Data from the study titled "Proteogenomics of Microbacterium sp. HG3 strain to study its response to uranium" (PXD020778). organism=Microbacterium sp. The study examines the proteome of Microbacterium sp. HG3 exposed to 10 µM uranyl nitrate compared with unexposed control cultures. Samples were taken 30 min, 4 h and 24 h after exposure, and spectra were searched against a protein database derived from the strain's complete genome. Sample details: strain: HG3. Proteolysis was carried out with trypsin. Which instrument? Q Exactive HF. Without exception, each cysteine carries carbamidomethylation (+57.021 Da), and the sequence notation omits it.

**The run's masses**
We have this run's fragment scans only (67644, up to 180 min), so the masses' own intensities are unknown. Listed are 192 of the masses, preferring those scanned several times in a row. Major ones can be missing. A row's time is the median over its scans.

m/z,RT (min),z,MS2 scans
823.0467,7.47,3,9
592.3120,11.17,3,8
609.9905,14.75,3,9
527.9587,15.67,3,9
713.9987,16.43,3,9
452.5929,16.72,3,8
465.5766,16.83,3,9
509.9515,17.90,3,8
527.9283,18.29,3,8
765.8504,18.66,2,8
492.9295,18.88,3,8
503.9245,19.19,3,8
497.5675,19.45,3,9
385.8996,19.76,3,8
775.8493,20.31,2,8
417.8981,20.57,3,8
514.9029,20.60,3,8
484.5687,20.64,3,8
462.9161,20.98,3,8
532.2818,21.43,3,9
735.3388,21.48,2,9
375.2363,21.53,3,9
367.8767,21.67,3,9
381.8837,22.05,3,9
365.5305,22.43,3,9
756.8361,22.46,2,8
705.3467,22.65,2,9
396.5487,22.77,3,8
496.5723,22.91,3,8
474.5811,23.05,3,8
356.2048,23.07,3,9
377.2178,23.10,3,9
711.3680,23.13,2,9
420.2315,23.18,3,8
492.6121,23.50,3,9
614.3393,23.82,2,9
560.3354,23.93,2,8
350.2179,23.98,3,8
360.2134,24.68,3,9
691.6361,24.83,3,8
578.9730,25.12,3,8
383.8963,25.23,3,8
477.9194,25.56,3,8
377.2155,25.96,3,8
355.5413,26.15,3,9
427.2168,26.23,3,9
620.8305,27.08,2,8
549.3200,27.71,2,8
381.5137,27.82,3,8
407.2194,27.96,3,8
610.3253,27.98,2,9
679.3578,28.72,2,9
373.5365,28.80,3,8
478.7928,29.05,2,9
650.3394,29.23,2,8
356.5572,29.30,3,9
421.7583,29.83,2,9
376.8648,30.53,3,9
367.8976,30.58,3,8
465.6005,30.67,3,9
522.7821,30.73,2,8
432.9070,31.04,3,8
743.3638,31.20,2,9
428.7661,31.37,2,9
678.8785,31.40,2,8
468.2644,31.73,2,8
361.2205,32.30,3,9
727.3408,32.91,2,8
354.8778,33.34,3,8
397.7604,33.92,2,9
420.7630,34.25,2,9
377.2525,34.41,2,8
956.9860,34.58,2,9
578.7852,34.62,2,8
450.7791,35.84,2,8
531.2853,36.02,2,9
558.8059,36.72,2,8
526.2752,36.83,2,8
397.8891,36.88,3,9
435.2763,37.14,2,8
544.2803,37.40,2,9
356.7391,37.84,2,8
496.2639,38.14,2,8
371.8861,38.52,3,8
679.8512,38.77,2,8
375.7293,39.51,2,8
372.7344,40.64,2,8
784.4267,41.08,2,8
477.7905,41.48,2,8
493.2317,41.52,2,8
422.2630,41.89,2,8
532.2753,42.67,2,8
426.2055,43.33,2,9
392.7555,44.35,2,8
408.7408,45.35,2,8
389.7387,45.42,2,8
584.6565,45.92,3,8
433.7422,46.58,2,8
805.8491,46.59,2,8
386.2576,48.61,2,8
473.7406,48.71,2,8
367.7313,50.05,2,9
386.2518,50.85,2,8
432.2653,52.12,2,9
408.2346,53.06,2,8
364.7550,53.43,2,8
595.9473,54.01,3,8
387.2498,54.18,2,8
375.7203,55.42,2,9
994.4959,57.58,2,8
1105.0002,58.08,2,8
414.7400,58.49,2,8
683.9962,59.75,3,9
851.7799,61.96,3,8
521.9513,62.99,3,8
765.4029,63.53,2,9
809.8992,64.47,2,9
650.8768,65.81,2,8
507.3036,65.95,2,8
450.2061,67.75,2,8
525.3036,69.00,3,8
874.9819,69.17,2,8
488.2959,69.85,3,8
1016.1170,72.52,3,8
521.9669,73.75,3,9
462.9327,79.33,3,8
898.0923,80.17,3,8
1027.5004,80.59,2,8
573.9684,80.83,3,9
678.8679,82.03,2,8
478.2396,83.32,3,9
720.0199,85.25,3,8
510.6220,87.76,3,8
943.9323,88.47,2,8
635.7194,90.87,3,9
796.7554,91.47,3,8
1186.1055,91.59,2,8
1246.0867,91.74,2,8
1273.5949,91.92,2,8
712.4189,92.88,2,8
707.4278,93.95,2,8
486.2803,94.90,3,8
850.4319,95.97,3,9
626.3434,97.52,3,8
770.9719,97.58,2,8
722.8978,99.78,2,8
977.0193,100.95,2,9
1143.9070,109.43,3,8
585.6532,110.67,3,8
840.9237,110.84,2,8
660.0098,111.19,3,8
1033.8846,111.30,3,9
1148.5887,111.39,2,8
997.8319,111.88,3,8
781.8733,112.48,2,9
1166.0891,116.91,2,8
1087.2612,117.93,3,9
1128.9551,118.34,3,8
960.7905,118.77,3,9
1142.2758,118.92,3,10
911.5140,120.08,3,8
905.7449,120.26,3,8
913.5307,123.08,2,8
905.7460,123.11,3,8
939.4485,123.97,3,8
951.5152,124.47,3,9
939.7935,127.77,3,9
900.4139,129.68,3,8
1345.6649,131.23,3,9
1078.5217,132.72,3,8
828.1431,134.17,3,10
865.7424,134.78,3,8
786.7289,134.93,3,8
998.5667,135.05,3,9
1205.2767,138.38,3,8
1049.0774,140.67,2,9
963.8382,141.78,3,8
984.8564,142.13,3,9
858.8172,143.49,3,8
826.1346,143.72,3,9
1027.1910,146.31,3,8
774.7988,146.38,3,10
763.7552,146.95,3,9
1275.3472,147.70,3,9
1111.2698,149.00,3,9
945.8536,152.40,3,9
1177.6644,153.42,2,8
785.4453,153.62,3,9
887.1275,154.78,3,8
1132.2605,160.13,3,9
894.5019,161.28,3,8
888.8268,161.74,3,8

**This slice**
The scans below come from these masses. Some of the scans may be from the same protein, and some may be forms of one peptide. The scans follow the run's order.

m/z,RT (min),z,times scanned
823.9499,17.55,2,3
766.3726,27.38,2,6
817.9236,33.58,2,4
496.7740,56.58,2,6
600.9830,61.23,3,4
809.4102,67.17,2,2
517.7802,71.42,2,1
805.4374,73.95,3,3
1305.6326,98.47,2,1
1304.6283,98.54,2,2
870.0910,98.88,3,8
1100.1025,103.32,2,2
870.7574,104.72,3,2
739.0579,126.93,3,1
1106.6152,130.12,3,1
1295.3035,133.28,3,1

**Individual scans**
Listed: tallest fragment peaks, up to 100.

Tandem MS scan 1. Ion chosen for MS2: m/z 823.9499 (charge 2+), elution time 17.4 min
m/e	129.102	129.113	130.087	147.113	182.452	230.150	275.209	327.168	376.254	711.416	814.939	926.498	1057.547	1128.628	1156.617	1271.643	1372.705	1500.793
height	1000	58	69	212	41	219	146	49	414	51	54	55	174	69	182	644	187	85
Identified fragments: 147.11 -> y1 | 275.21 -> y2 | 376.25 -> y3 | 711.42 -> b6 | 926.50 -> b9 | 1057.55 -> b10 | 1156.62 -> b11 | 1271.64 -> b12 | 1372.71 -> b13 | 1500.79 -> b14 | 129.10 -> y1-H2O | 130.09 -> y1-NH3 | 1128.63 -> a11 | 814.94 -> p-H2O(2+) | 230.15 -> internal TK | 129.11 -> imm(R)
Interpretation: ALREQLGTGMVDTKK - near certain, 99%
From: Translation elongation factor Ts (tsf, A0ACD4B1G6, Microbacterium maritypicum)

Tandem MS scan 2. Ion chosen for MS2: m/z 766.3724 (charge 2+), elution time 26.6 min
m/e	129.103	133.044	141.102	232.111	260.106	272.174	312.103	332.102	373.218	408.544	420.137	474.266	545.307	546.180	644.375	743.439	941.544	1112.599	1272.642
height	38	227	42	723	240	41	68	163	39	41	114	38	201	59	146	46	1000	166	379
Identified fragments: 272.17 -> y2 | 373.22 -> y3 | 474.27 -> y4 | 545.31 -> y5 | 644.38 -> y6 | 743.44 -> y7 | 941.54 -> y9 | 1112.60 -> y11 | 1272.64 -> y12 | 260.11 -> b2 | 420.14 -> b3 | 133.04 -> a1 | 232.11 -> a2 | 332.10 -> internal CGN
Interpretation: CVCGNPTVVATTPR - near certain, 99%

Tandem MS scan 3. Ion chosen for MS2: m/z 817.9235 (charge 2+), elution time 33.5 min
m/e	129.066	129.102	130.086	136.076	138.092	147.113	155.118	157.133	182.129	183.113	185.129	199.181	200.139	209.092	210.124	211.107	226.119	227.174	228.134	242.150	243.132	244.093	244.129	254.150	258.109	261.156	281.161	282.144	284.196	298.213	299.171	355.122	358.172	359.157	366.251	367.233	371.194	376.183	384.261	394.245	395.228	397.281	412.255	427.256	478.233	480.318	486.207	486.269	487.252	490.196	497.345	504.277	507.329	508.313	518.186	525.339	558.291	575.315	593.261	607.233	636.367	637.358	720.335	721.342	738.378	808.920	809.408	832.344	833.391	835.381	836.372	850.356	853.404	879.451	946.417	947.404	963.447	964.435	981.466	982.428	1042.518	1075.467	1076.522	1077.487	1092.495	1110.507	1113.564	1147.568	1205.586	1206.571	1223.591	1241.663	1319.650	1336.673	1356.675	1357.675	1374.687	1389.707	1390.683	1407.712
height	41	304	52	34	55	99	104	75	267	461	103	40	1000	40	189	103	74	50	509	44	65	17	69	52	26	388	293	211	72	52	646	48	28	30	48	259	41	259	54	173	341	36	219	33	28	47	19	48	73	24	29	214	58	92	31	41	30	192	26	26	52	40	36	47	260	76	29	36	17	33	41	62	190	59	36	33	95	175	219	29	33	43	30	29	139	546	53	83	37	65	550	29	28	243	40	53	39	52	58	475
Identified fragments: 147.11 -> y1 | 261.16 -> y2 | 376.18 -> y3 | 504.28 -> y4 | 575.32 -> y5 | 738.38 -> y6 | 853.40 -> y7 | 981.47 -> y8 | 1110.51 -> y9 | 1223.59 -> y10 | 1336.67 -> y11 | 1407.71 -> y12 | 228.13 -> b2 | 299.17 -> b3 | 412.26 -> b4 | 525.34 -> b5 | 1374.69 -> b12 | 129.10 -> y1-H2O | 130.09 -> y1-NH3 | 244.13 -> y2-NH3 | 358.17 -> y3-H2O | 359.16 -> y3-NH3 | 486.27 -> y4-H2O | 487.25 -> y4-NH3 | 558.29 -> y5-NH3 | 836.37 -> y7-NH3 | 963.45 -> y8-H2O | 964.44 -> y8-NH3 | 1092.50 -> y9-H2O | 1205.59 -> y10-H2O | 1206.57 -> y10-NH3 | 1319.65 -> y11-NH3 | 1389.71 -> y12-H2O | 1390.68 -> y12-NH3 | 210.12 -> b2-H2O | 211.11 -> b2-NH3 | 281.16 -> b3-H2O | 282.14 -> b3-NH3 | 394.25 -> b4-H2O | 395.23 -> b4-NH3 | 507.33 -> b5-H2O | 508.31 -> b5-NH3 | 636.37 -> b6-H2O | 637.36 -> b6-NH3 | 879.45 -> b8-H2O | 1042.52 -> b9-H2O | 1113.56 -> b10-H2O | 1241.66 -> b11-H2O | 1356.68 -> b12-H2O | 1357.68 -> b12-NH3 | 200.14 -> a2 | 384.26 -> a4 | 497.35 -> a5 | 808.92 -> p-H2O(2+) | 809.41 -> p-NH3(2+) | 157.13 -> internal AL-CO | 185.13 -> internal AL | 199.18 -> internal LL-CO | 227.17 -> internal LL | 243.13 -> internal LE | 244.09 -> internal QD | 258.11 -> internal EQ | 284.20 -> internal VAL | 298.21 -> internal ALL | 371.19 -> internal LEQ | 397.28 -> internal VALL | 427.26 -> internal ALLE | 136.08 -> imm(Y)
Interpretation: QVALLEQDYAKDNK - near certain, 99%
From: Translation elongation factor Ts (tsf, A0ACD4B1G6, Microbacterium maritypicum)

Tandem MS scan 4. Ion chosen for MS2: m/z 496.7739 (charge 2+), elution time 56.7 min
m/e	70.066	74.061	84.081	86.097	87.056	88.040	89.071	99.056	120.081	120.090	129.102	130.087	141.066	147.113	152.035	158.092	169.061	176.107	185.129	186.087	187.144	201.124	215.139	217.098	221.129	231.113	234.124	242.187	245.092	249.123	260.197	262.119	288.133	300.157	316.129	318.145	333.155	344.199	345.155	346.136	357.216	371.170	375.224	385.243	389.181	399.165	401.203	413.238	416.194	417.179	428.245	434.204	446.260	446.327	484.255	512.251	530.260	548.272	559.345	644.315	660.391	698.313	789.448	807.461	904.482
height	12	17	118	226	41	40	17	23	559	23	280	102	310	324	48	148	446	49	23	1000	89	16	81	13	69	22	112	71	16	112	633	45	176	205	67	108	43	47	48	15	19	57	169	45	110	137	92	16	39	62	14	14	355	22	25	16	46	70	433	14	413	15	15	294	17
Identified fragments: 147.11 -> y1 | 260.20 -> y2 | 375.22 -> y3 | 446.26 -> y4 | 559.35 -> y5 | 660.39 -> y6 | 807.46 -> y7 | 186.09 -> b2 | 333.16 -> b3 | 434.20 -> b4 | 129.10 -> y1-H2O | 130.09 -> y1-NH3 | 242.19 -> y2-H2O | 357.22 -> y3-H2O | 789.45 -> y7-H2O | 904.48 -> y8-NH3 | 169.06 -> b2-NH3 | 316.13 -> b3-NH3 | 416.19 -> b4-H2O | 417.18 -> b4-NH3 | 530.26 -> b5-NH3 | 158.09 -> a2 | 185.13 -> internal IA | 187.14 -> internal TI-CO | 215.14 -> internal TI | 221.13 -> internal FT-CO | 231.11 -> internal FT-H2O | 234.12 -> internal NF-CO | 249.12 -> internal FT | 262.12 -> internal NF | 300.16 -> internal IAD | 401.20 -> internal TIAD | 413.24 -> internal IADL | 74.06 -> imm(T) | 84.08 -> imm(K-NH3) | 86.10 -> imm(L/I) | 87.06 -> imm(N) | 88.04 -> imm(D) | 120.08 -> imm(F)
Interpretation: ANFTIADLK - likely, 75%; ANFTIADIK - long shot, 25%
The sequence fits with Ile and with Leu.
From: Translation elongation factor Ts (tsf, A0ACD4B1G6, Microbacterium maritypicum)

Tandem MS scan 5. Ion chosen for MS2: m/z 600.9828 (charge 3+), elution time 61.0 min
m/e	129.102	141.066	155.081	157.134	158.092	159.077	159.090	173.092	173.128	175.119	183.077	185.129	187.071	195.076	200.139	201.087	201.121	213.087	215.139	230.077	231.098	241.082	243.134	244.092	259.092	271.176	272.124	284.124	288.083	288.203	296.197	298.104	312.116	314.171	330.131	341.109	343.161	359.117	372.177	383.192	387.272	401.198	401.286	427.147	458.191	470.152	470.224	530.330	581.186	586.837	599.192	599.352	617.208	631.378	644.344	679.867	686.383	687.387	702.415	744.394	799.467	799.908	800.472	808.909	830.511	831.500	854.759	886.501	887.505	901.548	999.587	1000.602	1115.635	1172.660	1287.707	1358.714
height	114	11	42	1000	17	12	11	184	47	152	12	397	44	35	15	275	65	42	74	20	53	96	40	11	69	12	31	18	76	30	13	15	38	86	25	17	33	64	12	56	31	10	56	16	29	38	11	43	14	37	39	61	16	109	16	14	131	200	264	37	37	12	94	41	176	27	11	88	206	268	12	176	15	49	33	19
Identified fragments: 175.12 -> y1 | 288.20 -> y2 | 401.29 -> y3 | 530.33 -> y4 | 631.38 -> y5 | 702.42 -> y6 | 830.51 -> y7 | 901.55 -> y8 | 1115.64 -> y10 | 1172.66 -> y11 | 586.84 -> y11(2+) | 644.34 -> y12(2+) | 1358.71 -> y13 | 679.87 -> y13(2+) | 744.39 -> y14(2+) | 808.91 -> y15(2+) | 185.13 -> b2 | 314.17 -> b3 | 158.09 -> y1-NH3 | 271.18 -> y2-NH3 | 799.91 -> y15-H2O(2+) | 157.13 -> a2 | 155.08 -> internal AT-H2O | 159.08 -> internal AD-CO | 173.09 -> internal AT | 187.07 -> internal AD | 200.14 -> internal AK | 213.09 -> internal TE-H2O | 215.14 -> internal LE-CO | 231.10 -> internal TE | 241.08 -> internal EE-H2O | 243.13 -> internal LE | 244.09 -> internal ADG | 259.09 -> internal EE | 272.12 -> internal GDV | 288.08 -> internal DGD | 312.12 -> internal EEA-H2O | 330.13 -> internal EEA | 343.16 -> internal GDVA | 359.12 -> internal ADGD | 372.18 -> internal LEE
Interpretation: ALEEADGDVAKATEILR - near certain, 99%
From: Translation elongation factor Ts (tsf, A0ACD4B1G6, Microbacterium maritypicum)
Probably mixed in: AELSISPDVIR (2+, m/z 600.33): 201.09 -> b2 | 387.27 -> y3 | 599.35 -> y5 | 686.38 -> y6 | 799.47 -> y7 | 886.50 -> y8 | 999.59 -> y9

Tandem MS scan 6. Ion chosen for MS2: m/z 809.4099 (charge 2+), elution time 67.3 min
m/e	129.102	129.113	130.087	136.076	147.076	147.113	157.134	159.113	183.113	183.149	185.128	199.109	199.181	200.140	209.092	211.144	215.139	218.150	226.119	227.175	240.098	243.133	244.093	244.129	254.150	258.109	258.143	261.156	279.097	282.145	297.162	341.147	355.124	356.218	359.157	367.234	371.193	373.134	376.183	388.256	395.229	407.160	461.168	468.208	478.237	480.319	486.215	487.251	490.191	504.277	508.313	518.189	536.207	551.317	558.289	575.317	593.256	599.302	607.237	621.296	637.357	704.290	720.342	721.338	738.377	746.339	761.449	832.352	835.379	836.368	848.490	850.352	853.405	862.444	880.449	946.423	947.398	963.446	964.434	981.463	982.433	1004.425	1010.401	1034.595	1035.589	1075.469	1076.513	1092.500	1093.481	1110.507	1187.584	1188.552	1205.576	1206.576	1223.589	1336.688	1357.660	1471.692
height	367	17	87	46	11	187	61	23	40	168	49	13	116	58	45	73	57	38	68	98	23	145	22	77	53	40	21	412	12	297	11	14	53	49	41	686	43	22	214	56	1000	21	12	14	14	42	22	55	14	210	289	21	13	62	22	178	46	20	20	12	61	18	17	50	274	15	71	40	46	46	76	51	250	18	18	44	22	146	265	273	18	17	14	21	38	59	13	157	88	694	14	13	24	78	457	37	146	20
Compared with scan 3, this peptide measures about 17.03 Da lighter. Recurring here: that scan's y3, y4, y5, y6, y7, y8, y9 and y10. Moved by the same mass: scan 3's b3 to 282.15, b4 to 395.23, b5 to 508.31, b12 to 1357.66.
Identified fragments: 147.11 -> y1 | 261.16 -> y2 | 376.18 -> y3 | 504.28 -> y4 | 575.32 -> y5 | 738.38 -> y6 | 853.41 -> y7 | 981.46 -> y8 | 1110.51 -> y9 | 1223.59 -> y10 | 282.15 -> b3 | 395.23 -> b4 | 508.31 -> b5 | 637.36 -> b6 | 880.45 -> b8 | 1357.66 -> b12 | 129.10 -> y1-H2O | 130.09 -> y1-NH3 | 244.13 -> y2-NH3 | 359.16 -> y3-NH3 | 487.25 -> y4-NH3 | 558.29 -> y5-NH3 | 963.45 -> y8-H2O | 964.43 -> y8-NH3 | 1092.50 -> y9-H2O | 1093.48 -> y9-NH3 | 1205.58 -> y10-H2O | 183.11 -> a2 | 254.15 -> a3 | 367.23 -> a4 | 480.32 -> a5 | 157.13 -> internal AL-CO | 185.13 -> internal AL | 199.18 -> internal LL-CO | 200.14 -> internal AK | 215.14 -> internal LE-CO | 227.18 -> internal LL | 240.10 -> internal EQ-H2O | 243.13 -> internal LE | 244.09 -> internal QD | 258.11 -> internal EQ | 279.10 -> internal DY | 355.12 -> internal EQD-H2O | 356.22 -> internal LLE | 371.19 -> internal LEQ | 373.13 -> internal EQD | 136.08 -> imm(Y)
Interpretation: (-17.03)-QVALLEQDYAKDNK - near certain, 99%
From: Translation elongation factor Ts (tsf, A0ACD4B1G6, Microbacterium maritypicum)
Probably mixed in: SGIPLGPDHEEEQSVSPIYGLAK (3+, m/z 808.41): 218.15 -> y2 | 258.14 -> b3 | 388.26 -> y4 | 551.32 -> y5 | 848.49 -> y8 | 1034.60 -> y10

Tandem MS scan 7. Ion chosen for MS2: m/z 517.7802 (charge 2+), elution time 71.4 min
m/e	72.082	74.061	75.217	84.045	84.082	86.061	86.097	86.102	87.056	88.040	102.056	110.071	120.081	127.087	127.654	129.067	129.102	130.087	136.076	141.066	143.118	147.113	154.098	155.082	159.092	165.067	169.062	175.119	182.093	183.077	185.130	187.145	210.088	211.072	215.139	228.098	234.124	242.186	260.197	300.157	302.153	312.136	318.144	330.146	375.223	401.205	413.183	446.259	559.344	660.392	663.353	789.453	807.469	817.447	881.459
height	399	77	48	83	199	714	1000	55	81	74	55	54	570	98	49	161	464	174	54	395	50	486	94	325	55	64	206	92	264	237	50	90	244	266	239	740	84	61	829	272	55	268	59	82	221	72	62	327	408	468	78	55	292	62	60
Identified fragments: 147.11 -> y1 | 260.20 -> y2 | 375.22 -> y3 | 446.26 -> y4 | 559.34 -> y5 | 660.39 -> y6 | 807.47 -> y7 | 228.10 -> b2 | 129.10 -> y1-H2O | 130.09 -> y1-NH3 | 242.19 -> y2-H2O | 789.45 -> y7-H2O | 210.09 -> b2-H2O | 211.07 -> b2-NH3 | 86.06 -> a1 | 185.13 -> internal IA | 187.15 -> internal TI-CO | 215.14 -> internal TI | 300.16 -> internal IAD | 401.21 -> internal TIAD | 74.06 -> imm(T) | 84.08 -> imm(K-NH3) | 86.10 -> imm(L/I) | 87.06 -> imm(N) | 88.04 -> imm(D) | 120.08 -> imm(F)
Interpretation: (+42.01)-ANFTIADLK - likely, 75%; (+42.01)-ANFTIADIK - long shot, 25%
The sequence fits with Ile and with Leu.
From: Translation elongation factor Ts (tsf, A0ACD4B1G6, Microbacterium maritypicum)

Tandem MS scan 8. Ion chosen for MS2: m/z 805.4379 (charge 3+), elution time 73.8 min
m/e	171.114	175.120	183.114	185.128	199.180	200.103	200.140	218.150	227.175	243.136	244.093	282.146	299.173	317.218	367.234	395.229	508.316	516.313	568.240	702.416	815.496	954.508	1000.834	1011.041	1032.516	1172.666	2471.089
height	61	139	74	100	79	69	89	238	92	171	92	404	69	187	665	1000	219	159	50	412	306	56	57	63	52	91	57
Relative to scan 6, this peptide measures about 796.49 Da heavier. The peaks in common include scan 6's b3, b4 and b5. Moved by the same mass: scan 6's y3 to 1172.67 (y11 here).
Identified fragments: 218.15 -> y2 | 317.22 -> y3 | 516.31 -> y5 | 702.42 -> y7 | 815.50 -> y8 | 1172.67 -> y11 | 282.15 -> b3 | 395.23 -> b4 | 508.32 -> b5 | 200.14 -> y2-H2O | 183.11 -> a2 | 367.23 -> a4 | 171.11 -> internal VA | 185.13 -> internal AL | 199.18 -> internal LL-CO | 200.10 -> internal AQ | 227.18 -> internal LL | 243.14 -> internal LE | 244.09 -> internal QD | 299.17 -> internal VAQ
Interpretation: (-17.03)-QVALLEQDYAKDNKLSVAQVAK - very likely, 90%
From: Translation elongation factor Ts (tsf, A0ACD4B1G6, Microbacterium maritypicum)

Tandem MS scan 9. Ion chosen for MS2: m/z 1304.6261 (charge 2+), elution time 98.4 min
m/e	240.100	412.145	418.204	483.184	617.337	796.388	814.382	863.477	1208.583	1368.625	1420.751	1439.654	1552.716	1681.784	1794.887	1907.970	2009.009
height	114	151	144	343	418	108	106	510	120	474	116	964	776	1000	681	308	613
Identified fragments: 418.20 -> y3 | 617.34 -> y5 | 863.48 -> y7 | 1208.58 -> y10 | 1368.63 -> y11 | 1439.65 -> y12 | 1552.72 -> y13 | 1681.78 -> y14 | 1794.89 -> y15 | 1907.97 -> y16 | 2009.01 -> y17 | 814.38 -> b8 | 240.10 -> b2-H2O | 412.15 -> b4-H2O | 483.18 -> b5-H2O | 796.39 -> b8-H2O
Interpretation: EQDGAVTLIELACETDFVAKNER - near certain, 99%
From: Translation elongation factor Ts (tsf, A0ACD4B1G6, Microbacterium maritypicum)

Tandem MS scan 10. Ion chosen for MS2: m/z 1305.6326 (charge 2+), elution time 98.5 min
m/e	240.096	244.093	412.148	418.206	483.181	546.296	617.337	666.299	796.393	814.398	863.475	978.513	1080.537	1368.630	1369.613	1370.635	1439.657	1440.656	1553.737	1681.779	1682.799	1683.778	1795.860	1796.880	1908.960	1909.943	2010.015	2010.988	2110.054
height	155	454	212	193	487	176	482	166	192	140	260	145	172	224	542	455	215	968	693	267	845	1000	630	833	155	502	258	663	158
Identified fragments: 418.21 -> y3 | 546.30 -> y4 | 617.34 -> y5 | 863.48 -> y7 | 978.51 -> y8 | 1368.63 -> y11 | 1439.66 -> y12 | 1681.78 -> y14 | 244.09 -> b2
Interpretation: ENDGSVTLLELACETDFVAKNER - very likely, 90%
From: a variant or close relative of Translation elongation factor Ts (tsf, A0ACD4B1G6, Microbacterium maritypicum)

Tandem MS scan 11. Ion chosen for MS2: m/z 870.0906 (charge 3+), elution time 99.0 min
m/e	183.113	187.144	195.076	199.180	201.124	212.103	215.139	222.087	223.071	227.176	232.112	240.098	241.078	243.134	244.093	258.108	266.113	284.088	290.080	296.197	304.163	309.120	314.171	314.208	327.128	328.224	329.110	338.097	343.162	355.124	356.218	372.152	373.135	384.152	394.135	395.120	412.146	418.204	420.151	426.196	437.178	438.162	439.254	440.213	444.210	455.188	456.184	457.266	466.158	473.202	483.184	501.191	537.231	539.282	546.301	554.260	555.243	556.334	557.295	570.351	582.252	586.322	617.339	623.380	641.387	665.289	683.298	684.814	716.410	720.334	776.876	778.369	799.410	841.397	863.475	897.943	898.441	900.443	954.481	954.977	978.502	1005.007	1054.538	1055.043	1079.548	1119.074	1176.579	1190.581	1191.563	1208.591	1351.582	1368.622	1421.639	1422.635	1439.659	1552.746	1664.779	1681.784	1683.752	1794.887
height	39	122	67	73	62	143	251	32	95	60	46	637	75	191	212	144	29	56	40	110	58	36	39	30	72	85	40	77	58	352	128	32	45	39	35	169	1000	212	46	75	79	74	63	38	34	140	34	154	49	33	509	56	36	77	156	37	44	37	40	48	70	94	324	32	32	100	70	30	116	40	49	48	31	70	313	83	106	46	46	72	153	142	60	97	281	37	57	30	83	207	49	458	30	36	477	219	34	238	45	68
Same neutral mass as scan 9, in a different charge state. The peaks in common include scan 9's y5, y7, y10, y11, y12, y13, y14 and y15.
Identified fragments: 304.16 -> y2 | 418.20 -> y3 | 546.30 -> y4 | 617.34 -> y5 | 716.41 -> y6 | 863.48 -> y7 | 978.50 -> y8 | 1079.55 -> y9 | 1208.59 -> y10 | 1368.62 -> y11 | 684.81 -> y11(2+) | 1439.66 -> y12 | 720.33 -> y12(2+) | 1552.75 -> y13 | 776.88 -> y13(2+) | 1681.78 -> y14 | 841.40 -> y14(2+) | 1794.89 -> y15 | 897.94 -> y15(2+) | 954.48 -> y16(2+) | 1005.01 -> y17(2+) | 1054.54 -> y18(2+) | 258.11 -> b2 | 373.14 -> b3 | 501.19 -> b5 | 1190.58 -> y10-H2O | 1191.56 -> y10-NH3 | 1421.64 -> y12-H2O | 1422.64 -> y12-NH3 | 240.10 -> b2-H2O | 355.12 -> b3-H2O | 412.15 -> b4-H2O | 483.18 -> b5-H2O | 582.25 -> b6-H2O | 683.30 -> b7-H2O | 473.20 -> a5 | 183.11 -> internal VT-H2O | 187.14 -> internal TL-CO | 199.18 -> internal LI-CO | 201.12 -> internal VT | 215.14 -> internal TL | 227.18 -> internal LI | 243.13 -> internal IE | 244.09 -> internal QD | 290.08 -> internal CE | 296.20 -> internal VTL-H2O | 314.17 -> internal ELA | 314.21 -> internal VTL | 328.22 -> internal TLI | 343.16 -> internal DGAV | 356.22 -> internal LIE | 372.15 -> internal QDGA | 457.27 -> internal TLIE | 898.44 -> y15(2+) M+1 | 954.98 -> y16(2+) M+1 | 1055.04 -> y18(2+) M+1
Interpretation: EQDGAVTLIELACETDFVAKNER - near certain, 99%
From: Translation elongation factor Ts (tsf, A0ACD4B1G6, Microbacterium maritypicum)

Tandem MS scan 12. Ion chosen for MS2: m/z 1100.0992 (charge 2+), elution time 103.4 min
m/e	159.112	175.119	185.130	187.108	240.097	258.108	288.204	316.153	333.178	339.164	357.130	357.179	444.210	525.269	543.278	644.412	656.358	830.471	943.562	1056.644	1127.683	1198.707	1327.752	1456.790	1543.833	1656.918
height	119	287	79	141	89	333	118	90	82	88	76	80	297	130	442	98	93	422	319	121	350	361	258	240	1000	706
Identified fragments: 175.12 -> y1 | 288.20 -> y2 | 644.41 -> y5 | 830.47 -> y7 | 943.56 -> y8 | 1056.64 -> y9 | 1127.68 -> y10 | 1198.71 -> y11 | 1327.75 -> y12 | 1456.79 -> y13 | 1543.83 -> y14 | 1656.92 -> y15 | 187.11 -> b2 | 316.15 -> b3 | 444.21 -> b4 | 543.28 -> b5 | 656.36 -> b6 | 525.27 -> b5-H2O | 159.11 -> a2 | 185.13 -> internal AI | 240.10 -> internal EQ-H2O | 258.11 -> internal EQ | 339.16 -> internal VEQ-H2O | 357.18 -> internal VEQ
Interpretation: SVEQVISEEAAIIGEKVELR - near certain, 99%
From: Translation elongation factor Ts (tsf, A0ACD4B1G6, Microbacterium maritypicum)

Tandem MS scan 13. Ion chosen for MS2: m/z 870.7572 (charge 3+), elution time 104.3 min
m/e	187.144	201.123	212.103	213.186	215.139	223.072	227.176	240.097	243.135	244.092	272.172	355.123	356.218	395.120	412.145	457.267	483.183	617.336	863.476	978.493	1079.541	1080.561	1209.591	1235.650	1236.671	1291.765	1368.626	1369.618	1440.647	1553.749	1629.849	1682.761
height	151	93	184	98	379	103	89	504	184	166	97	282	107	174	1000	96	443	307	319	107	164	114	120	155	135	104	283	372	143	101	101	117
The same neutral mass as scan 10, in a different charge state, but 6 min later. Recurring here: that scan's b2, y5, y7, y8 and y11.
Identified fragments: 617.34 -> y5 | 863.48 -> y7 | 978.49 -> y8 | 1079.54 -> y9 | 1368.63 -> y11 | 244.09 -> b2 | 1369.62 -> y11 M+1
Interpretation: ENDGSVTLLELACETDFVAKNER - very likely, 90%
From: a variant or close relative of Translation elongation factor Ts (tsf, A0ACD4B1G6, Microbacterium maritypicum)

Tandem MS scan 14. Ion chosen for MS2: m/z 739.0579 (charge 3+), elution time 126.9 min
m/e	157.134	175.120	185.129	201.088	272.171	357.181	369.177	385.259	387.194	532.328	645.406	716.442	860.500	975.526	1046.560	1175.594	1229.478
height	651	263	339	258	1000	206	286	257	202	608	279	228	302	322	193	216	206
Identified fragments: 175.12 -> y1 | 272.17 -> y2 | 385.26 -> y3 | 532.33 -> y4 | 645.41 -> y5 | 716.44 -> y6 | 860.50 -> y8 | 975.53 -> y9 | 1046.56 -> y10 | 1175.59 -> y11 | 185.13 -> b2 | 387.19 -> b4 | 369.18 -> b4-H2O | 157.13 -> a2 | 201.09 -> internal AE
Interpretation: AIDSLIADGLAEADGSALFLPR - near certain, 98%

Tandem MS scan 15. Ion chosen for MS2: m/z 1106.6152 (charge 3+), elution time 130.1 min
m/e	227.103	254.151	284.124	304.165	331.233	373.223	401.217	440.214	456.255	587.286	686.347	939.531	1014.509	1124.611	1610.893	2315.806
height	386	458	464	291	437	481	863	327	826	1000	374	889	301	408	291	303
Identified fragments: 331.23 -> y3 | 284.12 -> b3 | 440.21 -> b5 | 587.29 -> b6 | 686.35 -> b7 | 1014.51 -> b10 | 254.15 -> internal PVG | 304.17 -> internal VGF | 401.22 -> internal PVGF
Interpretation: ADPVGFVEQAPNATLLIDELQRAPELVVALK isolated at M+1 - toss-up, 55%

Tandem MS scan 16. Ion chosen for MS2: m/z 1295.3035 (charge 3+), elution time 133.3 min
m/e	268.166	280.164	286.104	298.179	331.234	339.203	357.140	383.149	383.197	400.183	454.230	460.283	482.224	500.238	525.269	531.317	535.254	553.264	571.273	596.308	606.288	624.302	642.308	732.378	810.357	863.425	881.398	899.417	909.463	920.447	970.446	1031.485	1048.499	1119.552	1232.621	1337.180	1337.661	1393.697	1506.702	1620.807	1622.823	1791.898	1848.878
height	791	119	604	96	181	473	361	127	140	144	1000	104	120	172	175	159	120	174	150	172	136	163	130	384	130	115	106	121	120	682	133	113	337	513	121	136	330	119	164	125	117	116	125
Identified fragments: 331.23 -> y3 | 460.28 -> y4 | 531.32 -> y5 | 732.38 -> y7 | 863.43 -> y8 | 920.45 -> y9 | 1048.50 -> y10 | 1119.55 -> y11 | 1232.62 -> y12 | 1506.70 -> y14 | 500.24 -> b5 | 571.27 -> b6 | 642.31 -> b7 | 899.42 -> b10 | 970.45 -> b11 | 1031.49 -> y10-NH3 | 286.10 -> b3-H2O | 383.15 -> b4-H2O | 482.22 -> b5-H2O | 553.26 -> b6-H2O | 624.30 -> b7-H2O | 810.36 -> b9-H2O | 881.40 -> b10-H2O | 1791.90 -> b18-NH3 | 268.17 -> internal PVA | 339.20 -> internal PVAA | 454.23 -> internal PVAAD | 525.27 -> internal PVAADA
Interpretation: DSTPVAADAAALEPLTEREVEVLNCLAQGMSNAEIAK - very likely, 90%

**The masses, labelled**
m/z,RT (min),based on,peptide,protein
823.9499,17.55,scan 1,ALREQLGTGMVDTKK,tsf
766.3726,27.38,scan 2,CVCGNPTVVATTPR,-
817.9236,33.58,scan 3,QVALLEQDYAKDNK,tsf
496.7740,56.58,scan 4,ANFTIADLK (I or L uncertain),tsf
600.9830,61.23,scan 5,ALEEADGDVAKATEILR,tsf
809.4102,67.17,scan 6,(-17.03)-QVALLEQDYAKDNK,tsf
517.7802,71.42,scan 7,(+42.01)-ANFTIADLK (I or L uncertain),tsf
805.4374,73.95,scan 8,(-17.03)-QVALLEQDYAKDNKLSVAQVAK,tsf
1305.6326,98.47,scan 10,ENDGSVTLLELACETDFVAKNER,a variant or close relative of tsf
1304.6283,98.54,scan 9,EQDGAVTLIELACETDFVAKNER,tsf
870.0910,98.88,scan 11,EQDGAVTLIELACETDFVAKNER,tsf
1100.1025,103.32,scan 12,SVEQVISEEAAIIGEKVELR,tsf
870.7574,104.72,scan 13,ENDGSVTLLELACETDFVAKNER,a variant or close relative of tsf
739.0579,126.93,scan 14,AIDSLIADGLAEADGSALFLPR,-
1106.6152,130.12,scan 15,ADPVGFVEQAPNATLLIDELQRAPELVVALK isolated at M+1 (uncertain),-
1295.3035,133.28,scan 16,DSTPVAADAAALEPLTEREVEVLNCLAQGMSNAEIAK,-

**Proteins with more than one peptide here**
- Scans 1, 3, 4, 5, 6, 7, 8, 9, 10, 11, 12 and 13: 8 peptides of Translation elongation factor Ts (tsf, A0ACD4B1G6, Microbacterium maritypicum) or of its close relatives.